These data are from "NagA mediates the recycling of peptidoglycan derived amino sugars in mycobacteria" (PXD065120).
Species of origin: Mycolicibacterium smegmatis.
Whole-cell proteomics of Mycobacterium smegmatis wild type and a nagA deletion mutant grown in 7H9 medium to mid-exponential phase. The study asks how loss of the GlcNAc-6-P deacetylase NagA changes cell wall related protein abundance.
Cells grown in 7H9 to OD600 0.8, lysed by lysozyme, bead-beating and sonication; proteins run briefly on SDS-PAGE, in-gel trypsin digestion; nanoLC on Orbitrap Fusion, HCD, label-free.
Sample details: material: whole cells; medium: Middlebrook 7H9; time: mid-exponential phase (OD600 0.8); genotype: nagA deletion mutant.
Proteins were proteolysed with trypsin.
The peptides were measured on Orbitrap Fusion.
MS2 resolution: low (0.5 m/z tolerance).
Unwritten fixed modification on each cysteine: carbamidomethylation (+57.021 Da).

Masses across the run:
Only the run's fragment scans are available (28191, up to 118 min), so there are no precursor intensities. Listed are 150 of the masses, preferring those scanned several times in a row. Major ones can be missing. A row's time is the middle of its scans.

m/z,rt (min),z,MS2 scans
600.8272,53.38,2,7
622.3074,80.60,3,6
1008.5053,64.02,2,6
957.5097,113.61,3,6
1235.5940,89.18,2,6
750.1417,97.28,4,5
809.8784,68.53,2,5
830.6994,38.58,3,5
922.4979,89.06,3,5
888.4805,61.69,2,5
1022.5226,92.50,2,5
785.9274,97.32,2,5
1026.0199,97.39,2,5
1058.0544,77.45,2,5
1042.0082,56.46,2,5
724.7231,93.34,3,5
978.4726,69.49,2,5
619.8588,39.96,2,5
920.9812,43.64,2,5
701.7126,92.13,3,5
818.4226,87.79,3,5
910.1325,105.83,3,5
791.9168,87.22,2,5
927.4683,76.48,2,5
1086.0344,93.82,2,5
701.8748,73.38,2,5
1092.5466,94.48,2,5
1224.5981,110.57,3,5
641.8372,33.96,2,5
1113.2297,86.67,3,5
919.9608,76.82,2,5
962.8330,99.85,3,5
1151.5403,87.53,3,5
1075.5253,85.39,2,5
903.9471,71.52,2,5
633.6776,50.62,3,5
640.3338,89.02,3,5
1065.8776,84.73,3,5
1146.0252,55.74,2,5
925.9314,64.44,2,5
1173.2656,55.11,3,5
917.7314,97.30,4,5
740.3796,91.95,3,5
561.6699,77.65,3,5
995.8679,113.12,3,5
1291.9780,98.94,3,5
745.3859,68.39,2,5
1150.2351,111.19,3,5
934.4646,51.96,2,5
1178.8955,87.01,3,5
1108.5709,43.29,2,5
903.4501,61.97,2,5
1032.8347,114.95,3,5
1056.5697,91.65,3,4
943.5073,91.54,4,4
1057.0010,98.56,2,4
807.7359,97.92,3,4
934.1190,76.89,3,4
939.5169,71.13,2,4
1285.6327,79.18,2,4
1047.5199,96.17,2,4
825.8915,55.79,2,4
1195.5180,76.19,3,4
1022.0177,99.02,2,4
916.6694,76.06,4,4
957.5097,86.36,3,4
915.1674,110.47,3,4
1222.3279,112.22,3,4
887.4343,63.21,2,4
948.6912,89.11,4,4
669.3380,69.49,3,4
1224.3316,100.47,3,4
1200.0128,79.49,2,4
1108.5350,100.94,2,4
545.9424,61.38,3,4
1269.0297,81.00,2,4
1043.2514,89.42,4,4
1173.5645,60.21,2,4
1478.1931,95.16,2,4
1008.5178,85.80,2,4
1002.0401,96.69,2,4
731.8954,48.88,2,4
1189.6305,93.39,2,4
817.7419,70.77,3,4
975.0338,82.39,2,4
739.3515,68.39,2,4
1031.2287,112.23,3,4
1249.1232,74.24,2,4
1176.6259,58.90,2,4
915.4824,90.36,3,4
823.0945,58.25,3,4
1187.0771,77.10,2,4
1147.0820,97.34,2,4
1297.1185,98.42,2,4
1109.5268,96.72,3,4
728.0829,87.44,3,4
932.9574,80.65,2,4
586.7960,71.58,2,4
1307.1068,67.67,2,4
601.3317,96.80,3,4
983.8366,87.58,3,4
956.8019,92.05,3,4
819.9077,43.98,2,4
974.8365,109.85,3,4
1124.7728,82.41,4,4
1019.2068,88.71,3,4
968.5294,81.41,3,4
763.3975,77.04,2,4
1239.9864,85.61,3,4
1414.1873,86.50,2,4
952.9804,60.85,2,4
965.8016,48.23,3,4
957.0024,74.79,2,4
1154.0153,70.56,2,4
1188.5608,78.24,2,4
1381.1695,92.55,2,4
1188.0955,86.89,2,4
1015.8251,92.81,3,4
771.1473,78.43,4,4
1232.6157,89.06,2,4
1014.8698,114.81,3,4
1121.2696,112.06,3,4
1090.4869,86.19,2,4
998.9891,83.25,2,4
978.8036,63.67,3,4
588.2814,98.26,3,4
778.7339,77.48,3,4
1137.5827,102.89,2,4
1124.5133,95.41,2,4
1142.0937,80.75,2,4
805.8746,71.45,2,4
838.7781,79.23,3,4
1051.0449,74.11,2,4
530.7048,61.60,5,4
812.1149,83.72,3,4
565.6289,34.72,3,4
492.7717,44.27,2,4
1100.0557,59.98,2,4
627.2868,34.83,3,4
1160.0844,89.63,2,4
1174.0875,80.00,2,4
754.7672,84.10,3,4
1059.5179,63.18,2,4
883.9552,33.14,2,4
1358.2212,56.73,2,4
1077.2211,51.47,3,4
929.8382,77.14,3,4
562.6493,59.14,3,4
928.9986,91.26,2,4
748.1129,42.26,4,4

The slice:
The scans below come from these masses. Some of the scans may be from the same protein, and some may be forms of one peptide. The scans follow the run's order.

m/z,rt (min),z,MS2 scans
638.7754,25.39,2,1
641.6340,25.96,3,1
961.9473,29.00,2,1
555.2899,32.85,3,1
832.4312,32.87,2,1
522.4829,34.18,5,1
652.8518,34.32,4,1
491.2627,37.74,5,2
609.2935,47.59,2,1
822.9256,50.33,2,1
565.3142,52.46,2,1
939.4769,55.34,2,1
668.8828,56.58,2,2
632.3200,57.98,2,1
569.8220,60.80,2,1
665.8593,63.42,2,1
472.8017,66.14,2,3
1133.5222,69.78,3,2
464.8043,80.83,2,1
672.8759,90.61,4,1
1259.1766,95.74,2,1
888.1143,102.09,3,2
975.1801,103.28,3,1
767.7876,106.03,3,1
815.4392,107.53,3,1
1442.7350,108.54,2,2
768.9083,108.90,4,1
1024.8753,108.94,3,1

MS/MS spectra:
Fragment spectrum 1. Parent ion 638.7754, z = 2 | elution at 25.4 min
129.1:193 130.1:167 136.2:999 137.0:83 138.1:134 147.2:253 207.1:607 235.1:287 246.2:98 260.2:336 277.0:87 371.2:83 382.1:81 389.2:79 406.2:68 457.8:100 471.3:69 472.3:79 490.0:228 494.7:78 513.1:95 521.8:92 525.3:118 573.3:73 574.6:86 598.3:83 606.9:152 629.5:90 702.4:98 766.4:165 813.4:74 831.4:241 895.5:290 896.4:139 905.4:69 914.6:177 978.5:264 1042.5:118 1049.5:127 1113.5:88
Ion assignments: 129.1 is y1-H2O, 147.2 is y1, 207.1 is a2, 235.1 is b2, 260.2 is y2, 371.2 is y3-H2O, 382.1 is b3, 389.2 is y3, 472.3 is y4-H2O, 521.8 is y8 2+, 766.4 is y6, 895.5 is y7, 896.4 is y7 isotope, 1042.5 is y8, 1113.5 is y9
Plausible peptides:
1) YAM(ox)EEM(ox)TELK (99%)
Protein: Aldehyde Dehydrogenase (MSMEI_2110, I7FAK0)

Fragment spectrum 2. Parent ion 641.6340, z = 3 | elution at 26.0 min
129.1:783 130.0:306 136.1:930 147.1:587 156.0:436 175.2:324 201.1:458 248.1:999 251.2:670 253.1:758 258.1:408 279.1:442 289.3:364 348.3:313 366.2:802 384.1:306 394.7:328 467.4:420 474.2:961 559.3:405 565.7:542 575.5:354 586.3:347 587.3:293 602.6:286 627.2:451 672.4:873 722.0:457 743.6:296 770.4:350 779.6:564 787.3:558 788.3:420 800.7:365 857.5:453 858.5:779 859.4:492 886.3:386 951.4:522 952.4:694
Ion assignments: 129.1 is y1-H2O, 147.1 is y1, 474.2 is b4, 559.3 is y5, 672.4 is y6
Plausible peptides:
1) DNMLEFCDPEIVEALK (90%)
Protein: Soluble pyridine nucleotide transhydrogenase (sthA, A0QVZ1)

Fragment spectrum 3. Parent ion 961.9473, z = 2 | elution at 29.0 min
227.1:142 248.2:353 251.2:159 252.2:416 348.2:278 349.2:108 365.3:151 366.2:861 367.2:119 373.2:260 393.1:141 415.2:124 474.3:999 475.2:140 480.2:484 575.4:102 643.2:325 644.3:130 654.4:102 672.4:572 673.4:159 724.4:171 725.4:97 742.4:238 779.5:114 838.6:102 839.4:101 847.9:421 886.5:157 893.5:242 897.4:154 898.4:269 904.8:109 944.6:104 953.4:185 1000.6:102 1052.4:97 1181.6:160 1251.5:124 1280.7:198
Ion assignments: 474.3 is b4, 475.2 is b4 isotope, 575.4 is a5, 654.4 is y6-H2O, 672.4 is y6, 673.4 is y6 isotope, 838.6 is y14-H2O 2+, 893.5 is b7-NH3, 898.4 is y8, 1251.5 is b10
Plausible peptides:
1) DNMLEFCDPEIVEALK (85%)
Protein: Soluble pyridine nucleotide transhydrogenase (sthA, A0QVZ1)

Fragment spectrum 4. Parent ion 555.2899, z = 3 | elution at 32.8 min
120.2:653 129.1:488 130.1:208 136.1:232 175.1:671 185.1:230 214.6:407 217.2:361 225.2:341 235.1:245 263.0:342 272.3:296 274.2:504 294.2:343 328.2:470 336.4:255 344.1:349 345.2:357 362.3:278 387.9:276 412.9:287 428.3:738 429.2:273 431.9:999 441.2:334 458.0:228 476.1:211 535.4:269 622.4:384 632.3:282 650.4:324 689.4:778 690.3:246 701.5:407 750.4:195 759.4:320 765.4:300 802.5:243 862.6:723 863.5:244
Ion assignments: 120.2 is imm. F, 225.2 is b2, 294.2 is y2, 336.4 is b7-H2O 2+, 345.2 is b7 2+ or y9 3+, 362.3 is b3, 431.9 is y7 2+, 458.0 is b13 3+, 476.1 is b4, 535.4 is y4, 632.3 is b6, 650.4 is y5, 689.4 is b7, 690.3 is b7 isotope, 750.4 is b14-H2O 2+, 759.4 is b14 2+, 765.4 is y6, 802.5 is b8, 862.6 is y7, 863.5 is y7 isotope
Plausible peptides:
1) SHHNVGGLPDDLKFK (99%)
Protein: GMP synthase [glutamine-hydrolyzing] (guaA, A0QSV0)

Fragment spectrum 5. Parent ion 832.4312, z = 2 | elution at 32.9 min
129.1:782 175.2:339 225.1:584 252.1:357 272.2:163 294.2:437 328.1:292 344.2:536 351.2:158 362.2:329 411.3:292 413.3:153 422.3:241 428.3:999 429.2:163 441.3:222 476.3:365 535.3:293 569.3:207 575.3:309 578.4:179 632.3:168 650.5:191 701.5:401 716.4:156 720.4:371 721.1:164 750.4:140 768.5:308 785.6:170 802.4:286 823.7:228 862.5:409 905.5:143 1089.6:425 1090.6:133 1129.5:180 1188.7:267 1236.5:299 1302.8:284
Same neutral mass as scan 4, at another charge and at about the same time. Shared peaks include that scan's b3, b4, b6, b8, y2, y4, y5 and y7.
Ion assignments: 129.1 is y1-H2O, 225.1 is b2, 294.2 is y2, 344.2 is b3-H2O, 362.2 is b3, 422.3 is y3, 476.3 is b4, 535.3 is y4, 575.3 is b5, 632.3 is b6, 650.5 is y5, 720.4 is y13 2+, 802.4 is b8, 823.7 is precursor-H2O 2+, 862.5 is y7, 1089.6 is y10, 1090.6 is y10 isotope, 1129.5 is b11, 1188.7 is y11, 1302.8 is y12
Plausible peptides:
1) SHHNVGGLPDDLKFK (99%)
Protein: GMP synthase [glutamine-hydrolyzing] (guaA, A0QSV0)

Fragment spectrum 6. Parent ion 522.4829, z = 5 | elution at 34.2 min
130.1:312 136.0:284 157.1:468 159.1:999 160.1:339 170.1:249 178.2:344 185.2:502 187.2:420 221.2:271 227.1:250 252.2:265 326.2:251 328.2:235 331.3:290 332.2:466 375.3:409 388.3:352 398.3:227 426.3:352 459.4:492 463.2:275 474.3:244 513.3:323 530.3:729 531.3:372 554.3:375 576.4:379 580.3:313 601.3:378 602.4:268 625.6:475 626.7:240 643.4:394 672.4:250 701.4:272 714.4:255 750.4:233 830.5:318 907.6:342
Ion assignments: 136.0 is imm. Y, 157.1 is y1-H2O, 252.2 is b2-H2O, 375.3 is y3, 398.3 is b4, 463.2 is b8 2+ or y8 2+, 474.3 is y4, 576.4 is b10 2+, 625.6 is b11 2+ or b6
Plausible peptides:
1) RLAGVQYHPEVLHSPHGQQVLSR (90%)
Protein: GMP synthase [glutamine-hydrolyzing] (guaA, A0QSV0)

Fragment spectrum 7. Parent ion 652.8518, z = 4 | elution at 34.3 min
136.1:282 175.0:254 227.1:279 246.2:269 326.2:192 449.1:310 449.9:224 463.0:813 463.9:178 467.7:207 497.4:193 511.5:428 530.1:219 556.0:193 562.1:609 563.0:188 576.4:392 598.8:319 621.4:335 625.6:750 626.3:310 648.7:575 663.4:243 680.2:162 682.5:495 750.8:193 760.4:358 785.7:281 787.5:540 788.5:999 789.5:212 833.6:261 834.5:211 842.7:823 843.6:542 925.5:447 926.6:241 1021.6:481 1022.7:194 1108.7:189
Ion assignments: 136.1 is imm. Y, 175.0 is y1, 463.0 is y8 2+ or b8 2+, 497.4 is b5, 530.1 is b14 3+ or y14 3+, 562.1 is y15 3+, 576.4 is b10 2+, 626.3 is b11 2+, 648.7 is precursor-H2O 4+, 680.2 is y12 2+, 682.5 is b12 2+, 750.8 is b13 2+, 785.7 is b14-H2O 2+ or y14-NH3 2+, 787.5 is y7, 788.5 is b7, 789.5 is b7 isotope, 833.6 is y15-H2O 2+, 842.7 is y15 2+, 925.5 is b8, 926.6 is b8 isotope, 1021.6 is y9, 1108.7 is y10
Plausible peptides:
1) RLAGVQYHPEVLHSPHGQQVLSR (99%)
Protein: GMP synthase [glutamine-hydrolyzing] (guaA, A0QSV0)

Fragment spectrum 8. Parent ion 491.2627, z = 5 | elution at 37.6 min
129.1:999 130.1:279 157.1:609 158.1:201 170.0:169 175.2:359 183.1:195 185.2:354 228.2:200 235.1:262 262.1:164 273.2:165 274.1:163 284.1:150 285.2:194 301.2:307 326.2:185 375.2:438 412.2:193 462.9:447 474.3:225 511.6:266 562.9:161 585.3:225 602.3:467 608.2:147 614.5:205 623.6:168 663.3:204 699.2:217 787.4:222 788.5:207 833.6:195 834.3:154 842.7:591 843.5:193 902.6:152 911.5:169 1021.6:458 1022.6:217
Relative to scan 7, the neutral mass is about 156.10 Da lighter. The peaks in common include that scan's y1, y7, y9 and y15 2+.
Ion assignments: 157.1 is a2 or y1-H2O, 175.2 is y1, 185.2 is b2, 235.1 is b5 2+, 262.1 is y2, 375.2 is y3, 462.9 is y8 2+, 474.3 is y4, 511.6 is y9 2+, 585.3 is y5-NH3, 602.3 is y5, 614.5 is y11-H2O 2+ or b6-H2O, 623.6 is y11 2+, 787.4 is y7, 833.6 is b15 2+ or y15-H2O 2+, 842.7 is y15 2+, 1021.6 is y9, 1022.6 is y9 isotope
Plausible peptides:
1) LAGVQYHPEVLHSPHGQQVLSR (99%)
Protein: GMP synthase [glutamine-hydrolyzing] (guaA, A0QSV0)

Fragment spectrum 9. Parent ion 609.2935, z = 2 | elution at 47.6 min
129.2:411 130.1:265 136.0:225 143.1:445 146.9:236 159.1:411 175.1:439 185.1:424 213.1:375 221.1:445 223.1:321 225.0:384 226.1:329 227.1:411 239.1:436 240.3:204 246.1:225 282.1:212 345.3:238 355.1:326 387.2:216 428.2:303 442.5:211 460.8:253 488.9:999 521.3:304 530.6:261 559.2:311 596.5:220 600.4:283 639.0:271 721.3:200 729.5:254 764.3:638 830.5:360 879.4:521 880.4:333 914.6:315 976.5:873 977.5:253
Ion assignments: 129.2 is b2 or y1-H2O, 159.1 is imm. W, 345.3 is y6-H2O 2+, 488.9 is y9 2+, 521.3 is y5, 600.4 is precursor-H2O 2+, 764.3 is y7, 879.4 is y8, 880.4 is y8 isotope, 976.5 is y9, 977.5 is y9 isotope
Plausible peptides:
1) AGLPDGWTSADK (99%)
Protein: Beta-lactamase (MSMEG_2658, A0QVQ7)

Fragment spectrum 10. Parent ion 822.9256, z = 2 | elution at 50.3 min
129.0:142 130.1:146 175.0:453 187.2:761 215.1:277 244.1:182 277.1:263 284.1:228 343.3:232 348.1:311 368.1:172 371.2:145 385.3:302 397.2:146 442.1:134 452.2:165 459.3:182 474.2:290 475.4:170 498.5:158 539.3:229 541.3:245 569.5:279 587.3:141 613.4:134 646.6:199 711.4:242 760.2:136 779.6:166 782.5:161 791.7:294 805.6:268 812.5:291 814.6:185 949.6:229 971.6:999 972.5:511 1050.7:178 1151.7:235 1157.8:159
Ion assignments: 129.0 is y1-H2O, 130.1 is y1-NH3, 187.2 is a2, 215.1 is b2, 244.1 is a3, 385.3 is y5-H2O, 474.2 is y6, 646.6 is y8, 971.6 is y11, 972.5 is y11 isotope, 1157.8 is y13
Plausible peptides:
1) TLGSESVPLDATAAGAGK (90%)
Protein: Aldehyde Dehydrogenase (MSMEI_2110, I7FAK0)

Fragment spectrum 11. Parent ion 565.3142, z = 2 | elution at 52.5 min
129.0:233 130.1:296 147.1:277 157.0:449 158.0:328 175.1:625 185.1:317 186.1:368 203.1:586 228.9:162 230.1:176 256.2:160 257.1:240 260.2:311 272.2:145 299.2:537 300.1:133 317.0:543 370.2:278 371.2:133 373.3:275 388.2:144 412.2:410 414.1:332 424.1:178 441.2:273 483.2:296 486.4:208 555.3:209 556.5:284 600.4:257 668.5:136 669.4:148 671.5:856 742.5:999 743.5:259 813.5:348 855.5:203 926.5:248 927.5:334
Ion assignments: 129.0 is y1-H2O, 130.1 is y1-NH3, 147.1 is y1, 175.1 is a2, 185.1 is b2-H2O, 203.1 is b2, 260.2 is y2, 317.0 is b3, 370.2 is b4-H2O, 373.3 is y3, 388.2 is b4, 441.2 is b5-H2O, 486.4 is y4, 556.5 is precursor-H2O 2+, 600.4 is y5, 671.5 is y6, 742.5 is y7, 743.5 is y7 isotope, 813.5 is y8, 927.5 is y9
Plausible peptides:
1) SDNAAANLLLK (99%)
Protein: Beta-lactamase (MSMEG_2658, A0QVQ7)

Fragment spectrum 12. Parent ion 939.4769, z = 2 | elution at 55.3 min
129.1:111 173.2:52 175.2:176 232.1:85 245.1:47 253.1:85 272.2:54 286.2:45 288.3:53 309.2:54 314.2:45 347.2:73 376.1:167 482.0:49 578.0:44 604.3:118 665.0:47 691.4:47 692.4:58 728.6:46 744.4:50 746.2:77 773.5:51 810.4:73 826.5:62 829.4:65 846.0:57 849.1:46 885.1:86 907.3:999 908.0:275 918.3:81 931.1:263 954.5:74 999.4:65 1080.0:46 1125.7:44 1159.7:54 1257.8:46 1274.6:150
Ion assignments: 129.1 is a1, 175.2 is y1, 253.1 is b2-H2O, 272.2 is y2-NH3, 376.1 is y3, 604.3 is y5, 826.5 is b8, 1159.7 is b11, 1257.8 is b12-NH3, 1274.6 is b12
Plausible peptides:
1) RNNASIGIYAVDLDSNR (90%)
Protein: Beta-lactamase (MSMEG_2658, A0QVQ7)

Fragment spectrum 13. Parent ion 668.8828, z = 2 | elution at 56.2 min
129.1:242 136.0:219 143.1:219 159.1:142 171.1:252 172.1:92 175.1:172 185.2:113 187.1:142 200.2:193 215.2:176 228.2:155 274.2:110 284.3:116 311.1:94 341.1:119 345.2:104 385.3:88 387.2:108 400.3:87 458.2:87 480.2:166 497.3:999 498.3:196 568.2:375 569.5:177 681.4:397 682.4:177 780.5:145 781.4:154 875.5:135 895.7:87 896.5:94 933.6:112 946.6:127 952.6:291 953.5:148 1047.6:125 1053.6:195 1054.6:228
Ion assignments: 143.1 is a2, 171.1 is b2, 175.1 is y1, 284.3 is b3, 341.1 is y6 2+, 385.3 is b4, 400.3 is y3, 480.2 is y4-NH3, 497.3 is y4, 498.3 is y4 isotope, 568.2 is y5, 681.4 is y6, 682.4 is y6 isotope, 780.5 is y7, 952.6 is y9, 953.5 is y9 isotope, 1053.6 is y10
Plausible peptides:
1) AVLTGDVLAPPQR (99%)
Protein: Beta-lactamase (MSMEG_2658, A0QVQ7)

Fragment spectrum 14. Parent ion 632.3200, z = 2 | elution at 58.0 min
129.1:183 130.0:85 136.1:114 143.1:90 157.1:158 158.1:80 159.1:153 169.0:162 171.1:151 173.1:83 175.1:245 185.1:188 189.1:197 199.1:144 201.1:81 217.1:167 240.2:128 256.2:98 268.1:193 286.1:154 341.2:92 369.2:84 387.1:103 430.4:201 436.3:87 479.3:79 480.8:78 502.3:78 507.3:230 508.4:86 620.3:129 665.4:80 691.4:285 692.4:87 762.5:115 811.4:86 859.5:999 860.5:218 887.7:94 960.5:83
Ion assignments: 157.1 is y1-H2O, 175.1 is y1, 189.1 is a2, 199.1 is b2-H2O, 217.1 is b2, 286.1 is b3-H2O, 387.1 is b4-H2O, 430.4 is y9 2+, 436.3 is y4, 480.8 is y10 2+, 502.3 is b5, 507.3 is y5, 508.4 is y5 isotope, 620.3 is y6, 691.4 is y7, 692.4 is y7 isotope, 762.5 is y8, 859.5 is y9, 860.5 is y9 isotope, 960.5 is y10
Plausible peptides:
1) DTSTPAALAGGFR (99%)
Protein: Beta-lactamase (MSMEG_2658, A0QVQ7)

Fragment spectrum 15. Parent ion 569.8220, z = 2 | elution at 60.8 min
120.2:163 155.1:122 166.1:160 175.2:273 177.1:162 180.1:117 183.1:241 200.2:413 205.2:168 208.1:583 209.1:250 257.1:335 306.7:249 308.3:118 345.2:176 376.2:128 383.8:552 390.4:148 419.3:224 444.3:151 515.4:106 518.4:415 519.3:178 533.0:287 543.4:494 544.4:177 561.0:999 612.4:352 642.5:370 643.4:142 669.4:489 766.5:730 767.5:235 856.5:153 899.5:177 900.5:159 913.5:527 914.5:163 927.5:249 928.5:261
Ion assignments: 120.2 is imm. F, 175.2 is y1, 208.1 is b2-H2O, 306.7 is y6 2+, 345.2 is y3 or a3, 383.8 is y8 2+, 515.4 is y5, 561.0 is precursor-H2O 2+, 612.4 is y6, 669.4 is y7, 766.5 is y8, 767.5 is y8 isotope, 913.5 is y9, 914.5 is y9 isotope
Plausible peptides:
1) QPFPGPGLGIR (99%)
Protein: GMP synthase [glutamine-hydrolyzing] (guaA, A0QSV0)

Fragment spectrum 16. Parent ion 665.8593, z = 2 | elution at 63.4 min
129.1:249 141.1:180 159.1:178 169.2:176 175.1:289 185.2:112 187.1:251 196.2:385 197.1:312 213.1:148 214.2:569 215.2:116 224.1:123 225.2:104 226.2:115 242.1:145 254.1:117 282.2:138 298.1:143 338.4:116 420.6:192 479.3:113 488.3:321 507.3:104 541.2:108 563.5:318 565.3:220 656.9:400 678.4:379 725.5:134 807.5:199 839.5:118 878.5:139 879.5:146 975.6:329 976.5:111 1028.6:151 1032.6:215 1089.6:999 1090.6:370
Ion assignments: 175.1 is y1, 214.2 is a2, 224.1 is b2-H2O, 242.1 is b2, 282.2 is b3-NH3, 479.3 is y9-H2O 2+, 488.3 is y9 2+, 507.3 is b6-NH3, 565.3 is y5, 656.9 is precursor-H2O 2+, 678.4 is y6, 807.5 is y7, 878.5 is y8, 975.6 is y9, 976.5 is y9 isotope, 1032.6 is y10, 1089.6 is y11, 1090.6 is y11 isotope
Plausible peptides:
1) QIGGPAEITAFAR (99%)
Protein: Beta-lactamase (MSMEG_2658, A0QVQ7)

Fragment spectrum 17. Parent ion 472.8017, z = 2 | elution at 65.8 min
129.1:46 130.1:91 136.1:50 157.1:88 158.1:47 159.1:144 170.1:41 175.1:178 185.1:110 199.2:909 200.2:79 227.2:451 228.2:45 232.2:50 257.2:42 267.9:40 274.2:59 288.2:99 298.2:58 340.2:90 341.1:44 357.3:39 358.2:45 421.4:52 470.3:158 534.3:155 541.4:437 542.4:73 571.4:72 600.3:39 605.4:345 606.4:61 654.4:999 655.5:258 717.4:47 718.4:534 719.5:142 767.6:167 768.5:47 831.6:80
Ion assignments: 157.1 is y1-H2O, 175.1 is y1, 199.2 is a2, 227.2 is b2, 257.2 is y2-NH3, 267.9 is y4 2+, 274.2 is y2, 340.2 is b3, 421.4 is y3, 534.3 is y4, 605.4 is y5, 606.4 is y5 isotope, 718.4 is y6, 719.5 is y6 isotope, 831.6 is y7
Plausible peptides:
1) ILLALM(ox)VR (99%)
Protein: Beta-lactamase (MSMEG_2658, A0QVQ7)

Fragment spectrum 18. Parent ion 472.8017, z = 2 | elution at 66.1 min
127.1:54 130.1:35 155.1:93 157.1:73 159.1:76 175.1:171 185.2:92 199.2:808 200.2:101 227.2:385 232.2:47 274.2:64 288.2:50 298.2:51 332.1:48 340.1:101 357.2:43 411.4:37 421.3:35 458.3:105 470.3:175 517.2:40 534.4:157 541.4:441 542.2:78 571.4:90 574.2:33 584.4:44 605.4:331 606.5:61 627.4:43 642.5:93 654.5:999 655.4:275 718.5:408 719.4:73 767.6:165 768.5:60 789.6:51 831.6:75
The same precursor as scan 17 and at about the same time. Shared peaks include that scan's b3, y1, y2, y3, y4, y5, y6 and y7.
Ion assignments: 157.1 is y1-H2O, 175.1 is y1, 199.2 is a2, 227.2 is b2, 274.2 is y2, 340.1 is b3, 411.4 is b4, 421.3 is y3, 517.2 is y4-NH3, 534.4 is y4, 605.4 is y5, 606.5 is y5 isotope, 718.5 is y6, 719.4 is y6 isotope, 831.6 is y7
Plausible peptides:
1) ILLALM(ox)VR (99%)
Protein: Beta-lactamase (MSMEG_2658, A0QVQ7)

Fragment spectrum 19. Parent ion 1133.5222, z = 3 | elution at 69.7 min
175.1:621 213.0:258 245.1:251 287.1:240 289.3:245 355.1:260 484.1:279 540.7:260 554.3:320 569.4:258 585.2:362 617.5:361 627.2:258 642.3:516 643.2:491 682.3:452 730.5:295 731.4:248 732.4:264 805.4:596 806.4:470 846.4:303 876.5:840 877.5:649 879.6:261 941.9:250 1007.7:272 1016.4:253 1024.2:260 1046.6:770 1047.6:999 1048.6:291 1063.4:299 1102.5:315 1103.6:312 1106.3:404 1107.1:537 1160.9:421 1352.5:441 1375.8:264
Ion assignments: 175.1 is y1, 245.1 is y4 2+, 585.2 is y5, 642.3 is y6, 805.4 is y7, 876.5 is y8, 1046.6 is y10
Plausible peptides:
1) AGLPDGWTSADKTGSGDYGSTNDVGIAYGPQGQR (60%)
Protein: Beta-lactamase (MSMEG_2658, A0QVQ7), if the peptide is right

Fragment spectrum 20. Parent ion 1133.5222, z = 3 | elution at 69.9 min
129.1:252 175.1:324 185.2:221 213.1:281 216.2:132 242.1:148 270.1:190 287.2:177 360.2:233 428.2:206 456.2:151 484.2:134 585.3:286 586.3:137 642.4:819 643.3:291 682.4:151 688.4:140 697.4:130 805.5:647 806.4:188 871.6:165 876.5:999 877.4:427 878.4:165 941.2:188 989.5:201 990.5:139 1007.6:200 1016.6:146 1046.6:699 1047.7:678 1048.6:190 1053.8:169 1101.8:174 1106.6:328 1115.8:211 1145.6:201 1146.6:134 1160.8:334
Ion assignments: 129.1 is b2, 175.1 is y1, 242.1 is b3, 360.2 is y3, 585.3 is y5, 586.3 is y5 isotope, 642.4 is y6, 643.3 is y6 isotope, 697.4 is b7, 805.5 is y7, 806.4 is y7 isotope, 876.5 is y8, 877.4 is y8 isotope, 989.5 is y9, 990.5 is y9 isotope, 1046.6 is y10, 1145.6 is y11, 1146.6 is y11 isotope
Plausible peptides:
1) AGLPDGWTSADKTGSGDYGSTNDVGIAYGPQGQR (90%)
Protein: Beta-lactamase (MSMEG_2658, A0QVQ7)

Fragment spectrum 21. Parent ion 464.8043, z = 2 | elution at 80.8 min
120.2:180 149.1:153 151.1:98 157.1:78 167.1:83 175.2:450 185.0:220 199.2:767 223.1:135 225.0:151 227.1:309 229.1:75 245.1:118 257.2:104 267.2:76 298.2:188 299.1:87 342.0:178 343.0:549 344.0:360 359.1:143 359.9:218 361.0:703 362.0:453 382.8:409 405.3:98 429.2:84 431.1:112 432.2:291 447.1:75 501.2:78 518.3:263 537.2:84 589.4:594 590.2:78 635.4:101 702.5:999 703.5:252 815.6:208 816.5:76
Compared with scan 17, this peptide measures about 15.99 Da lighter. Recurring here: that scan's b2 and y1. Moved by the same mass: that scan's y3 to 405.3, y4 to 518.3, y5 to 589.4, y6 to 702.5, y7 to 815.6.
Ion assignments: 157.1 is y1-H2O, 175.2 is y1, 199.2 is a2, 227.1 is b2, 257.2 is y2-NH3, 405.3 is y3, 501.2 is y4-NH3, 518.3 is y4, 589.4 is y5, 702.5 is y6, 703.5 is y6 isotope, 815.6 is y7, 816.5 is y7 isotope
Plausible peptides:
1) ILLALMVR (99%)
Protein: Beta-lactamase (MSMEG_2658, A0QVQ7)

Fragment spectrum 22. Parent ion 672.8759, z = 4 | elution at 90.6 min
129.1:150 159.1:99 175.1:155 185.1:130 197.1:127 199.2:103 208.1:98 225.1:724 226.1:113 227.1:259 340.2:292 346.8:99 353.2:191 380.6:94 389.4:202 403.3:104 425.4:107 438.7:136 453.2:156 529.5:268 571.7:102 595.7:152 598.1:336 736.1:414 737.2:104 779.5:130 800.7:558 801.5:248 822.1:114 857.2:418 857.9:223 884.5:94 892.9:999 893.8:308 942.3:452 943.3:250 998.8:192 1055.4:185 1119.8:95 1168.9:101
Ion assignments: 175.1 is y1, 389.4 is y3 or b8 2+, 453.2 is b4, 529.5 is y14 3+, 800.7 is b16 2+
Plausible peptides:
1) (pyro)-QPFPGPGLGIRIVGEVTAERLETLR (35%)
Protein: GMP synthase [glutamine-hydrolyzing] (guaA, A0QSV0), if the peptide is right

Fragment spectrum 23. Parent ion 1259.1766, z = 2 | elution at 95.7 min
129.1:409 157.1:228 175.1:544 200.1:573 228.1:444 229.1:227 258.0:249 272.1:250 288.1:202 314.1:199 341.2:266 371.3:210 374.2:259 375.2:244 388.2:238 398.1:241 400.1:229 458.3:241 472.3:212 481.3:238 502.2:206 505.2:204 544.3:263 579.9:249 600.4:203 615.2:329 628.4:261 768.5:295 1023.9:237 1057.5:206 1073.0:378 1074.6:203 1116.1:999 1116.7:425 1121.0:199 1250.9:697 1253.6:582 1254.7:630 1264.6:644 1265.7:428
Ion assignments: 157.1 is y1-H2O, 175.1 is y1, 228.1 is y2-H2O, 288.1 is b3, 341.2 is y3-H2O, 375.2 is b4, 472.3 is y4 or b5, 600.4 is y5, 628.4 is b6, 1023.9 is y18 2+ or b19 2+, 1116.1 is y20 2+, 1253.6 is y11, 1264.6 is b12, 1265.7 is b12 isotope
Plausible peptides:
1) ASESPRPVLVIDYGAQYAQLIAR (90%)
Protein: GMP synthase [glutamine-hydrolyzing] (guaA, A0QSV0)

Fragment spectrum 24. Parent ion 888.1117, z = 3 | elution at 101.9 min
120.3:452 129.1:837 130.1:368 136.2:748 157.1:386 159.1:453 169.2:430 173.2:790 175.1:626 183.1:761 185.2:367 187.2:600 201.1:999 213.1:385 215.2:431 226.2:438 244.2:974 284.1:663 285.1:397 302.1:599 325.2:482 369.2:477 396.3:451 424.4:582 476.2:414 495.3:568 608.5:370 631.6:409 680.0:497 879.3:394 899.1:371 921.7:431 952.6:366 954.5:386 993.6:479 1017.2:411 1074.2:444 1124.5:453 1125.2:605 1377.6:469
Ion assignments: 120.3 is imm. F, 129.1 is y1-H2O, 173.2 is a2, 183.1 is b2-H2O, 201.1 is b2, 226.2 is y2-H2O, 244.2 is y2, 302.1 is b3, 952.6 is y16 2+, 1017.2 is y17 2+, 1074.2 is y18 2+, 1124.5 is y19 2+
Plausible peptides:
1) AETLTNEETEELRNALFDTLQPK (90%)
Protein: Protein-export membrane protein SecF (secF, I7G111)

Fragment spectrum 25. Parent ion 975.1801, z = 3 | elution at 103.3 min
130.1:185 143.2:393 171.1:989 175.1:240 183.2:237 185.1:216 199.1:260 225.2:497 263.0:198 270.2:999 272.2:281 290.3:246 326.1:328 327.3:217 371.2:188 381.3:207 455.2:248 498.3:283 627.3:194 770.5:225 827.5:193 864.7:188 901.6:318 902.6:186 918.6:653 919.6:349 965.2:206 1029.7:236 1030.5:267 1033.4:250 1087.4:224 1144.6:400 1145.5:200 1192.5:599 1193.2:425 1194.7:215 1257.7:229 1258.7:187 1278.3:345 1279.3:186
Ion assignments: 130.1 is y1-NH3, 143.2 is a2, 171.1 is b2, 185.1 is b4 2+, 270.2 is b3, 498.3 is b10 2+, 627.3 is y5-NH3, 827.5 is y7-NH3, 901.6 is y8, 902.6 is y8 isotope, 918.6 is y26 3+, 965.2 is y18 2+, 1029.7 is y19 2+, 1030.5 is y9, 1087.4 is y20 2+, 1144.6 is y10, 1145.5 is y10 isotope, 1192.5 is y22 2+, 1257.7 is y11, 1258.7 is y11 isotope, 1278.3 is y24 2+
Plausible peptides:
1) GLVVGDPLDETVDVSAVINEGEAIRVEK (90%)
Protein: Aldehyde Dehydrogenase (MSMEI_2110, I7FAK0)

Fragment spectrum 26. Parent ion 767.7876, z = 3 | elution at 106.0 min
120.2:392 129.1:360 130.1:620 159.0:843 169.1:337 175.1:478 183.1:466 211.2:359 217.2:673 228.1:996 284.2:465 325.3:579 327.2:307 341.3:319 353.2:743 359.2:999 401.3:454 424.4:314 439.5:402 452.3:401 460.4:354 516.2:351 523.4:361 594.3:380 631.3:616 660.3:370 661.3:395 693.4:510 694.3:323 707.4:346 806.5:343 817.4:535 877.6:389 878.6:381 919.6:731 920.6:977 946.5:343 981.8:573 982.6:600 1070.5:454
Ion assignments: 120.2 is imm. F, 129.1 is y1-H2O, 169.1 is a2, 284.2 is y2, 353.2 is b4, 452.3 is b5, 693.4 is b8, 806.5 is b9, 877.6 is b10, 919.6 is y8
Plausible peptides:
1) VPVGVVAAIAPFNFPLNLVVHK (90%)
Protein: Aldehyde Dehydrogenase (MSMEI_2110, I7FAK0)

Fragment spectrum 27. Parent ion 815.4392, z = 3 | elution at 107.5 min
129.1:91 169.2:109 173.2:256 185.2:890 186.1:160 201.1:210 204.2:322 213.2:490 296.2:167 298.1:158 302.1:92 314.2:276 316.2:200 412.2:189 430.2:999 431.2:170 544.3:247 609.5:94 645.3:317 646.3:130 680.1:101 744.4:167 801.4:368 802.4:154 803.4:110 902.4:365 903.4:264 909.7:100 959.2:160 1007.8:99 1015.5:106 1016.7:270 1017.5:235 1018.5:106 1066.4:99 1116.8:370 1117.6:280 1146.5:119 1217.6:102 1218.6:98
Ion assignments: 129.1 is y1-H2O, 185.2 is a2, 204.2 is y2, 213.2 is b2, 296.2 is b3-H2O, 314.2 is b3, 316.2 is y3-NH3, 412.2 is y4-H2O, 430.2 is y4, 431.2 is y4 isotope, 544.3 is y5, 645.3 is y6, 646.3 is y6 isotope, 680.1 is b12 2+, 744.4 is y7, 801.4 is y8, 802.4 is y8 isotope, 902.4 is y9, 903.4 is y9 isotope, 909.7 is y17 2+, 959.2 is y18 2+, 1015.5 is y10, 1016.7 is y19 2+, 1066.4 is y20 2+, 1116.8 is y21 2+
Plausible peptides:
1) LVTVDVADRFLEALTGVTNPEGK (99%)
Protein: GMP synthase [glutamine-hydrolyzing] (guaA, A0QSV0)

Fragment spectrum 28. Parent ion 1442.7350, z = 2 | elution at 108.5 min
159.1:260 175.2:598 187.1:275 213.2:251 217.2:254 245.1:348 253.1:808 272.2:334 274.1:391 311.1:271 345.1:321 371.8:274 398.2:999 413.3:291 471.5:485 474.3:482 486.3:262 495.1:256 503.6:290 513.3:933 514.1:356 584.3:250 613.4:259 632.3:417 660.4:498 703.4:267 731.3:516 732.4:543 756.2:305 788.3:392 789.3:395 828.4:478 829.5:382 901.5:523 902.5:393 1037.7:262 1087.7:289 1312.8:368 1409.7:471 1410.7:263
Ion assignments: 159.1 is imm. W, 175.2 is y1, 274.1 is y2, 345.1 is y3, 398.2 is b3, 474.3 is y4, 495.1 is b4-H2O, 513.3 is b4, 514.1 is b4 isotope, 632.3 is a5, 660.4 is b5, 703.4 is a6, 731.3 is b6, 756.2 is y14 2+, 788.3 is b7, 828.4 is y7, 901.5 is b8, 1087.7 is b10, 1312.8 is y12, 1409.7 is y13, 1410.7 is y13 isotope
Plausible peptides:
1) FLHDFAGIDATWTPANIADQLIEAVR (99%)
Protein: GMP synthase [glutamine-hydrolyzing] (guaA, A0QSV0)

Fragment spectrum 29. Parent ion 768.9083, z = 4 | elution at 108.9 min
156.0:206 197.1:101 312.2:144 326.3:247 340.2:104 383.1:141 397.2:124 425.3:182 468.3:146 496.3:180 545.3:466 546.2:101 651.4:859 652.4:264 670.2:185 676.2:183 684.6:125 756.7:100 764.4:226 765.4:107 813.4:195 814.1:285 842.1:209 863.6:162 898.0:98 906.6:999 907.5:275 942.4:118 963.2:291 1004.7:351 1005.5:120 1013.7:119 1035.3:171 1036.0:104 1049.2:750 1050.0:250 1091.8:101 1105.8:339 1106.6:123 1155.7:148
Ion assignments: 156.0 is y1, 312.2 is y3, 326.3 is y6 2+, 425.3 is y4, 545.3 is b5, 546.2 is b5 isotope, 651.4 is y6, 652.4 is y6 isotope, 676.2 is b19 3+, 756.7 is b14 2+, 764.4 is y7, 765.4 is y7 isotope, 813.4 is b15 2+, 842.1 is b16 2+, 863.6 is y8, 906.6 is b17 2+, 942.4 is b9, 963.2 is b18 2+, 1004.7 is b19-H2O 2+, 1013.7 is b19 2+, 1049.2 is b20 2+, 1105.8 is b21 2+
Plausible peptides:
1) TRGDDPNADGFRPLIGELTALVLPELGVH (99%)
Protein: Beta-lactamase (MSMEG_2658, A0QVQ7)

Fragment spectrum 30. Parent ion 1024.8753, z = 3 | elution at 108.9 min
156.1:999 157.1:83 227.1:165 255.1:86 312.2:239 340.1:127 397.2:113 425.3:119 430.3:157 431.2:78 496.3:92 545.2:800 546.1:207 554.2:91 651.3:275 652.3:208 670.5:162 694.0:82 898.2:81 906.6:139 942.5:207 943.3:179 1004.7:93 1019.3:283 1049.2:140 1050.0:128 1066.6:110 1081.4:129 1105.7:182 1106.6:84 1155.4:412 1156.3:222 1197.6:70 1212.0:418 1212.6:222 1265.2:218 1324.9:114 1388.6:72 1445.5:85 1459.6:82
The same neutral mass as scan 29, in a different charge state and at about the same time. Shared peaks include scan 29's b9, b17 2+, b20 2+, b21 2+, y1, y3, y4 and y6.
Ion assignments: 156.1 is y1, 255.1 is y2, 312.2 is y3, 425.3 is y4, 430.3 is b4, 545.2 is b5, 546.1 is b5 isotope, 651.3 is y6, 906.6 is b17 2+, 942.5 is b9, 1004.7 is b19-H2O 2+, 1019.3 is precursor-H2O 3+, 1049.2 is b20 2+, 1066.6 is y20 2+, 1105.7 is b21 2+, 1155.4 is b22 2+, 1212.0 is b23 2+, 1324.9 is b25 2+, 1459.6 is b28 2+
Plausible peptides:
1) TRGDDPNADGFRPLIGELTALVLPELGVH (99%)
Protein: Beta-lactamase (MSMEG_2658, A0QVQ7)

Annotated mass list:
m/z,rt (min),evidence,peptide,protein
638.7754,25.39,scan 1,YAM(ox)EEM(ox)TELK,Aldehyde Dehydrogenase (I7FAK0)
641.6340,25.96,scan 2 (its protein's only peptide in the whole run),DNMLEFCDPEIVEALK,sthA (rests on one peptide)
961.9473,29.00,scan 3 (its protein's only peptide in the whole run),DNMLEFCDPEIVEALK,sthA (rests on one peptide)
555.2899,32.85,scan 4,SHHNVGGLPDDLKFK,guaA
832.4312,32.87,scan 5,SHHNVGGLPDDLKFK,guaA
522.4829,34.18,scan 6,RLAGVQYHPEVLHSPHGQQVLSR,guaA
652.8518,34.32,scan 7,RLAGVQYHPEVLHSPHGQQVLSR,guaA
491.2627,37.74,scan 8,LAGVQYHPEVLHSPHGQQVLSR,guaA
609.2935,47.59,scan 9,AGLPDGWTSADK,Beta-lactamase (A0QVQ7)
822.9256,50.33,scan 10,TLGSESVPLDATAAGAGK,Aldehyde Dehydrogenase (I7FAK0)
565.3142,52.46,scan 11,SDNAAANLLLK,Beta-lactamase (A0QVQ7)
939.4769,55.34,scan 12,RNNASIGIYAVDLDSNR,Beta-lactamase (A0QVQ7)
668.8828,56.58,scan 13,AVLTGDVLAPPQR,Beta-lactamase (A0QVQ7)
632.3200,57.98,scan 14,DTSTPAALAGGFR,Beta-lactamase (A0QVQ7)
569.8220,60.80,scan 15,QPFPGPGLGIR,guaA
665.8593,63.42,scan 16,QIGGPAEITAFAR,Beta-lactamase (A0QVQ7)
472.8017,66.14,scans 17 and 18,ILLALM(ox)VR,Beta-lactamase (A0QVQ7)
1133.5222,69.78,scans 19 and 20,AGLPDGWTSADKTGSGDYGSTNDVGIAYGPQGQR,Beta-lactamase (A0QVQ7)
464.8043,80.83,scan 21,ILLALMVR,Beta-lactamase (A0QVQ7)
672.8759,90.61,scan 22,(pyro)-QPFPGPGLGIRIVGEVTAERLETLR (only a guess),"guaA, if the peptide is right"
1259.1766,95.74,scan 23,ASESPRPVLVIDYGAQYAQLIAR,guaA
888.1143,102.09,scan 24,AETLTNEETEELRNALFDTLQPK,secF
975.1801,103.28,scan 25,GLVVGDPLDETVDVSAVINEGEAIRVEK,Aldehyde Dehydrogenase (I7FAK0)
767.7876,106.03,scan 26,VPVGVVAAIAPFNFPLNLVVHK,Aldehyde Dehydrogenase (I7FAK0)
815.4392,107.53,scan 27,LVTVDVADRFLEALTGVTNPEGK,guaA
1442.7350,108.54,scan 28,FLHDFAGIDATWTPANIADQLIEAVR,guaA
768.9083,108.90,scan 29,TRGDDPNADGFRPLIGELTALVLPELGVH,Beta-lactamase (A0QVQ7)
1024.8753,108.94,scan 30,TRGDDPNADGFRPLIGELTALVLPELGVH,Beta-lactamase (A0QVQ7)

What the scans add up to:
- Scans 1, 10, 25 and 26: 4 peptides of Aldehyde Dehydrogenase (MSMEI_2110, I7FAK0). These scans cover residues 124-141, 148-169, 316-343 and 466-475 of its 480 residues.
- Scans 4, 5, 6, 7, 8, 15, 23, 27 and 28: 7 peptides of GMP synthase [glutamine-hydrolyzing] (guaA, A0QSV0). These scans cover residues 2-24, 164-212, 275-297, 351-365 and 395-405 of its 520 residues. Scan 22 may belong here too.
- Scans 9, 11, 12, 13, 14, 16, 17, 18, 20, 21, 29 and 30: 9 peptides of Beta-lactamase (MSMEG_2658, A0QVQ7). These scans cover residues 42-58, 132-155, 181-206 and 223-293 of its 293 residues. Scan 19 may belong here too.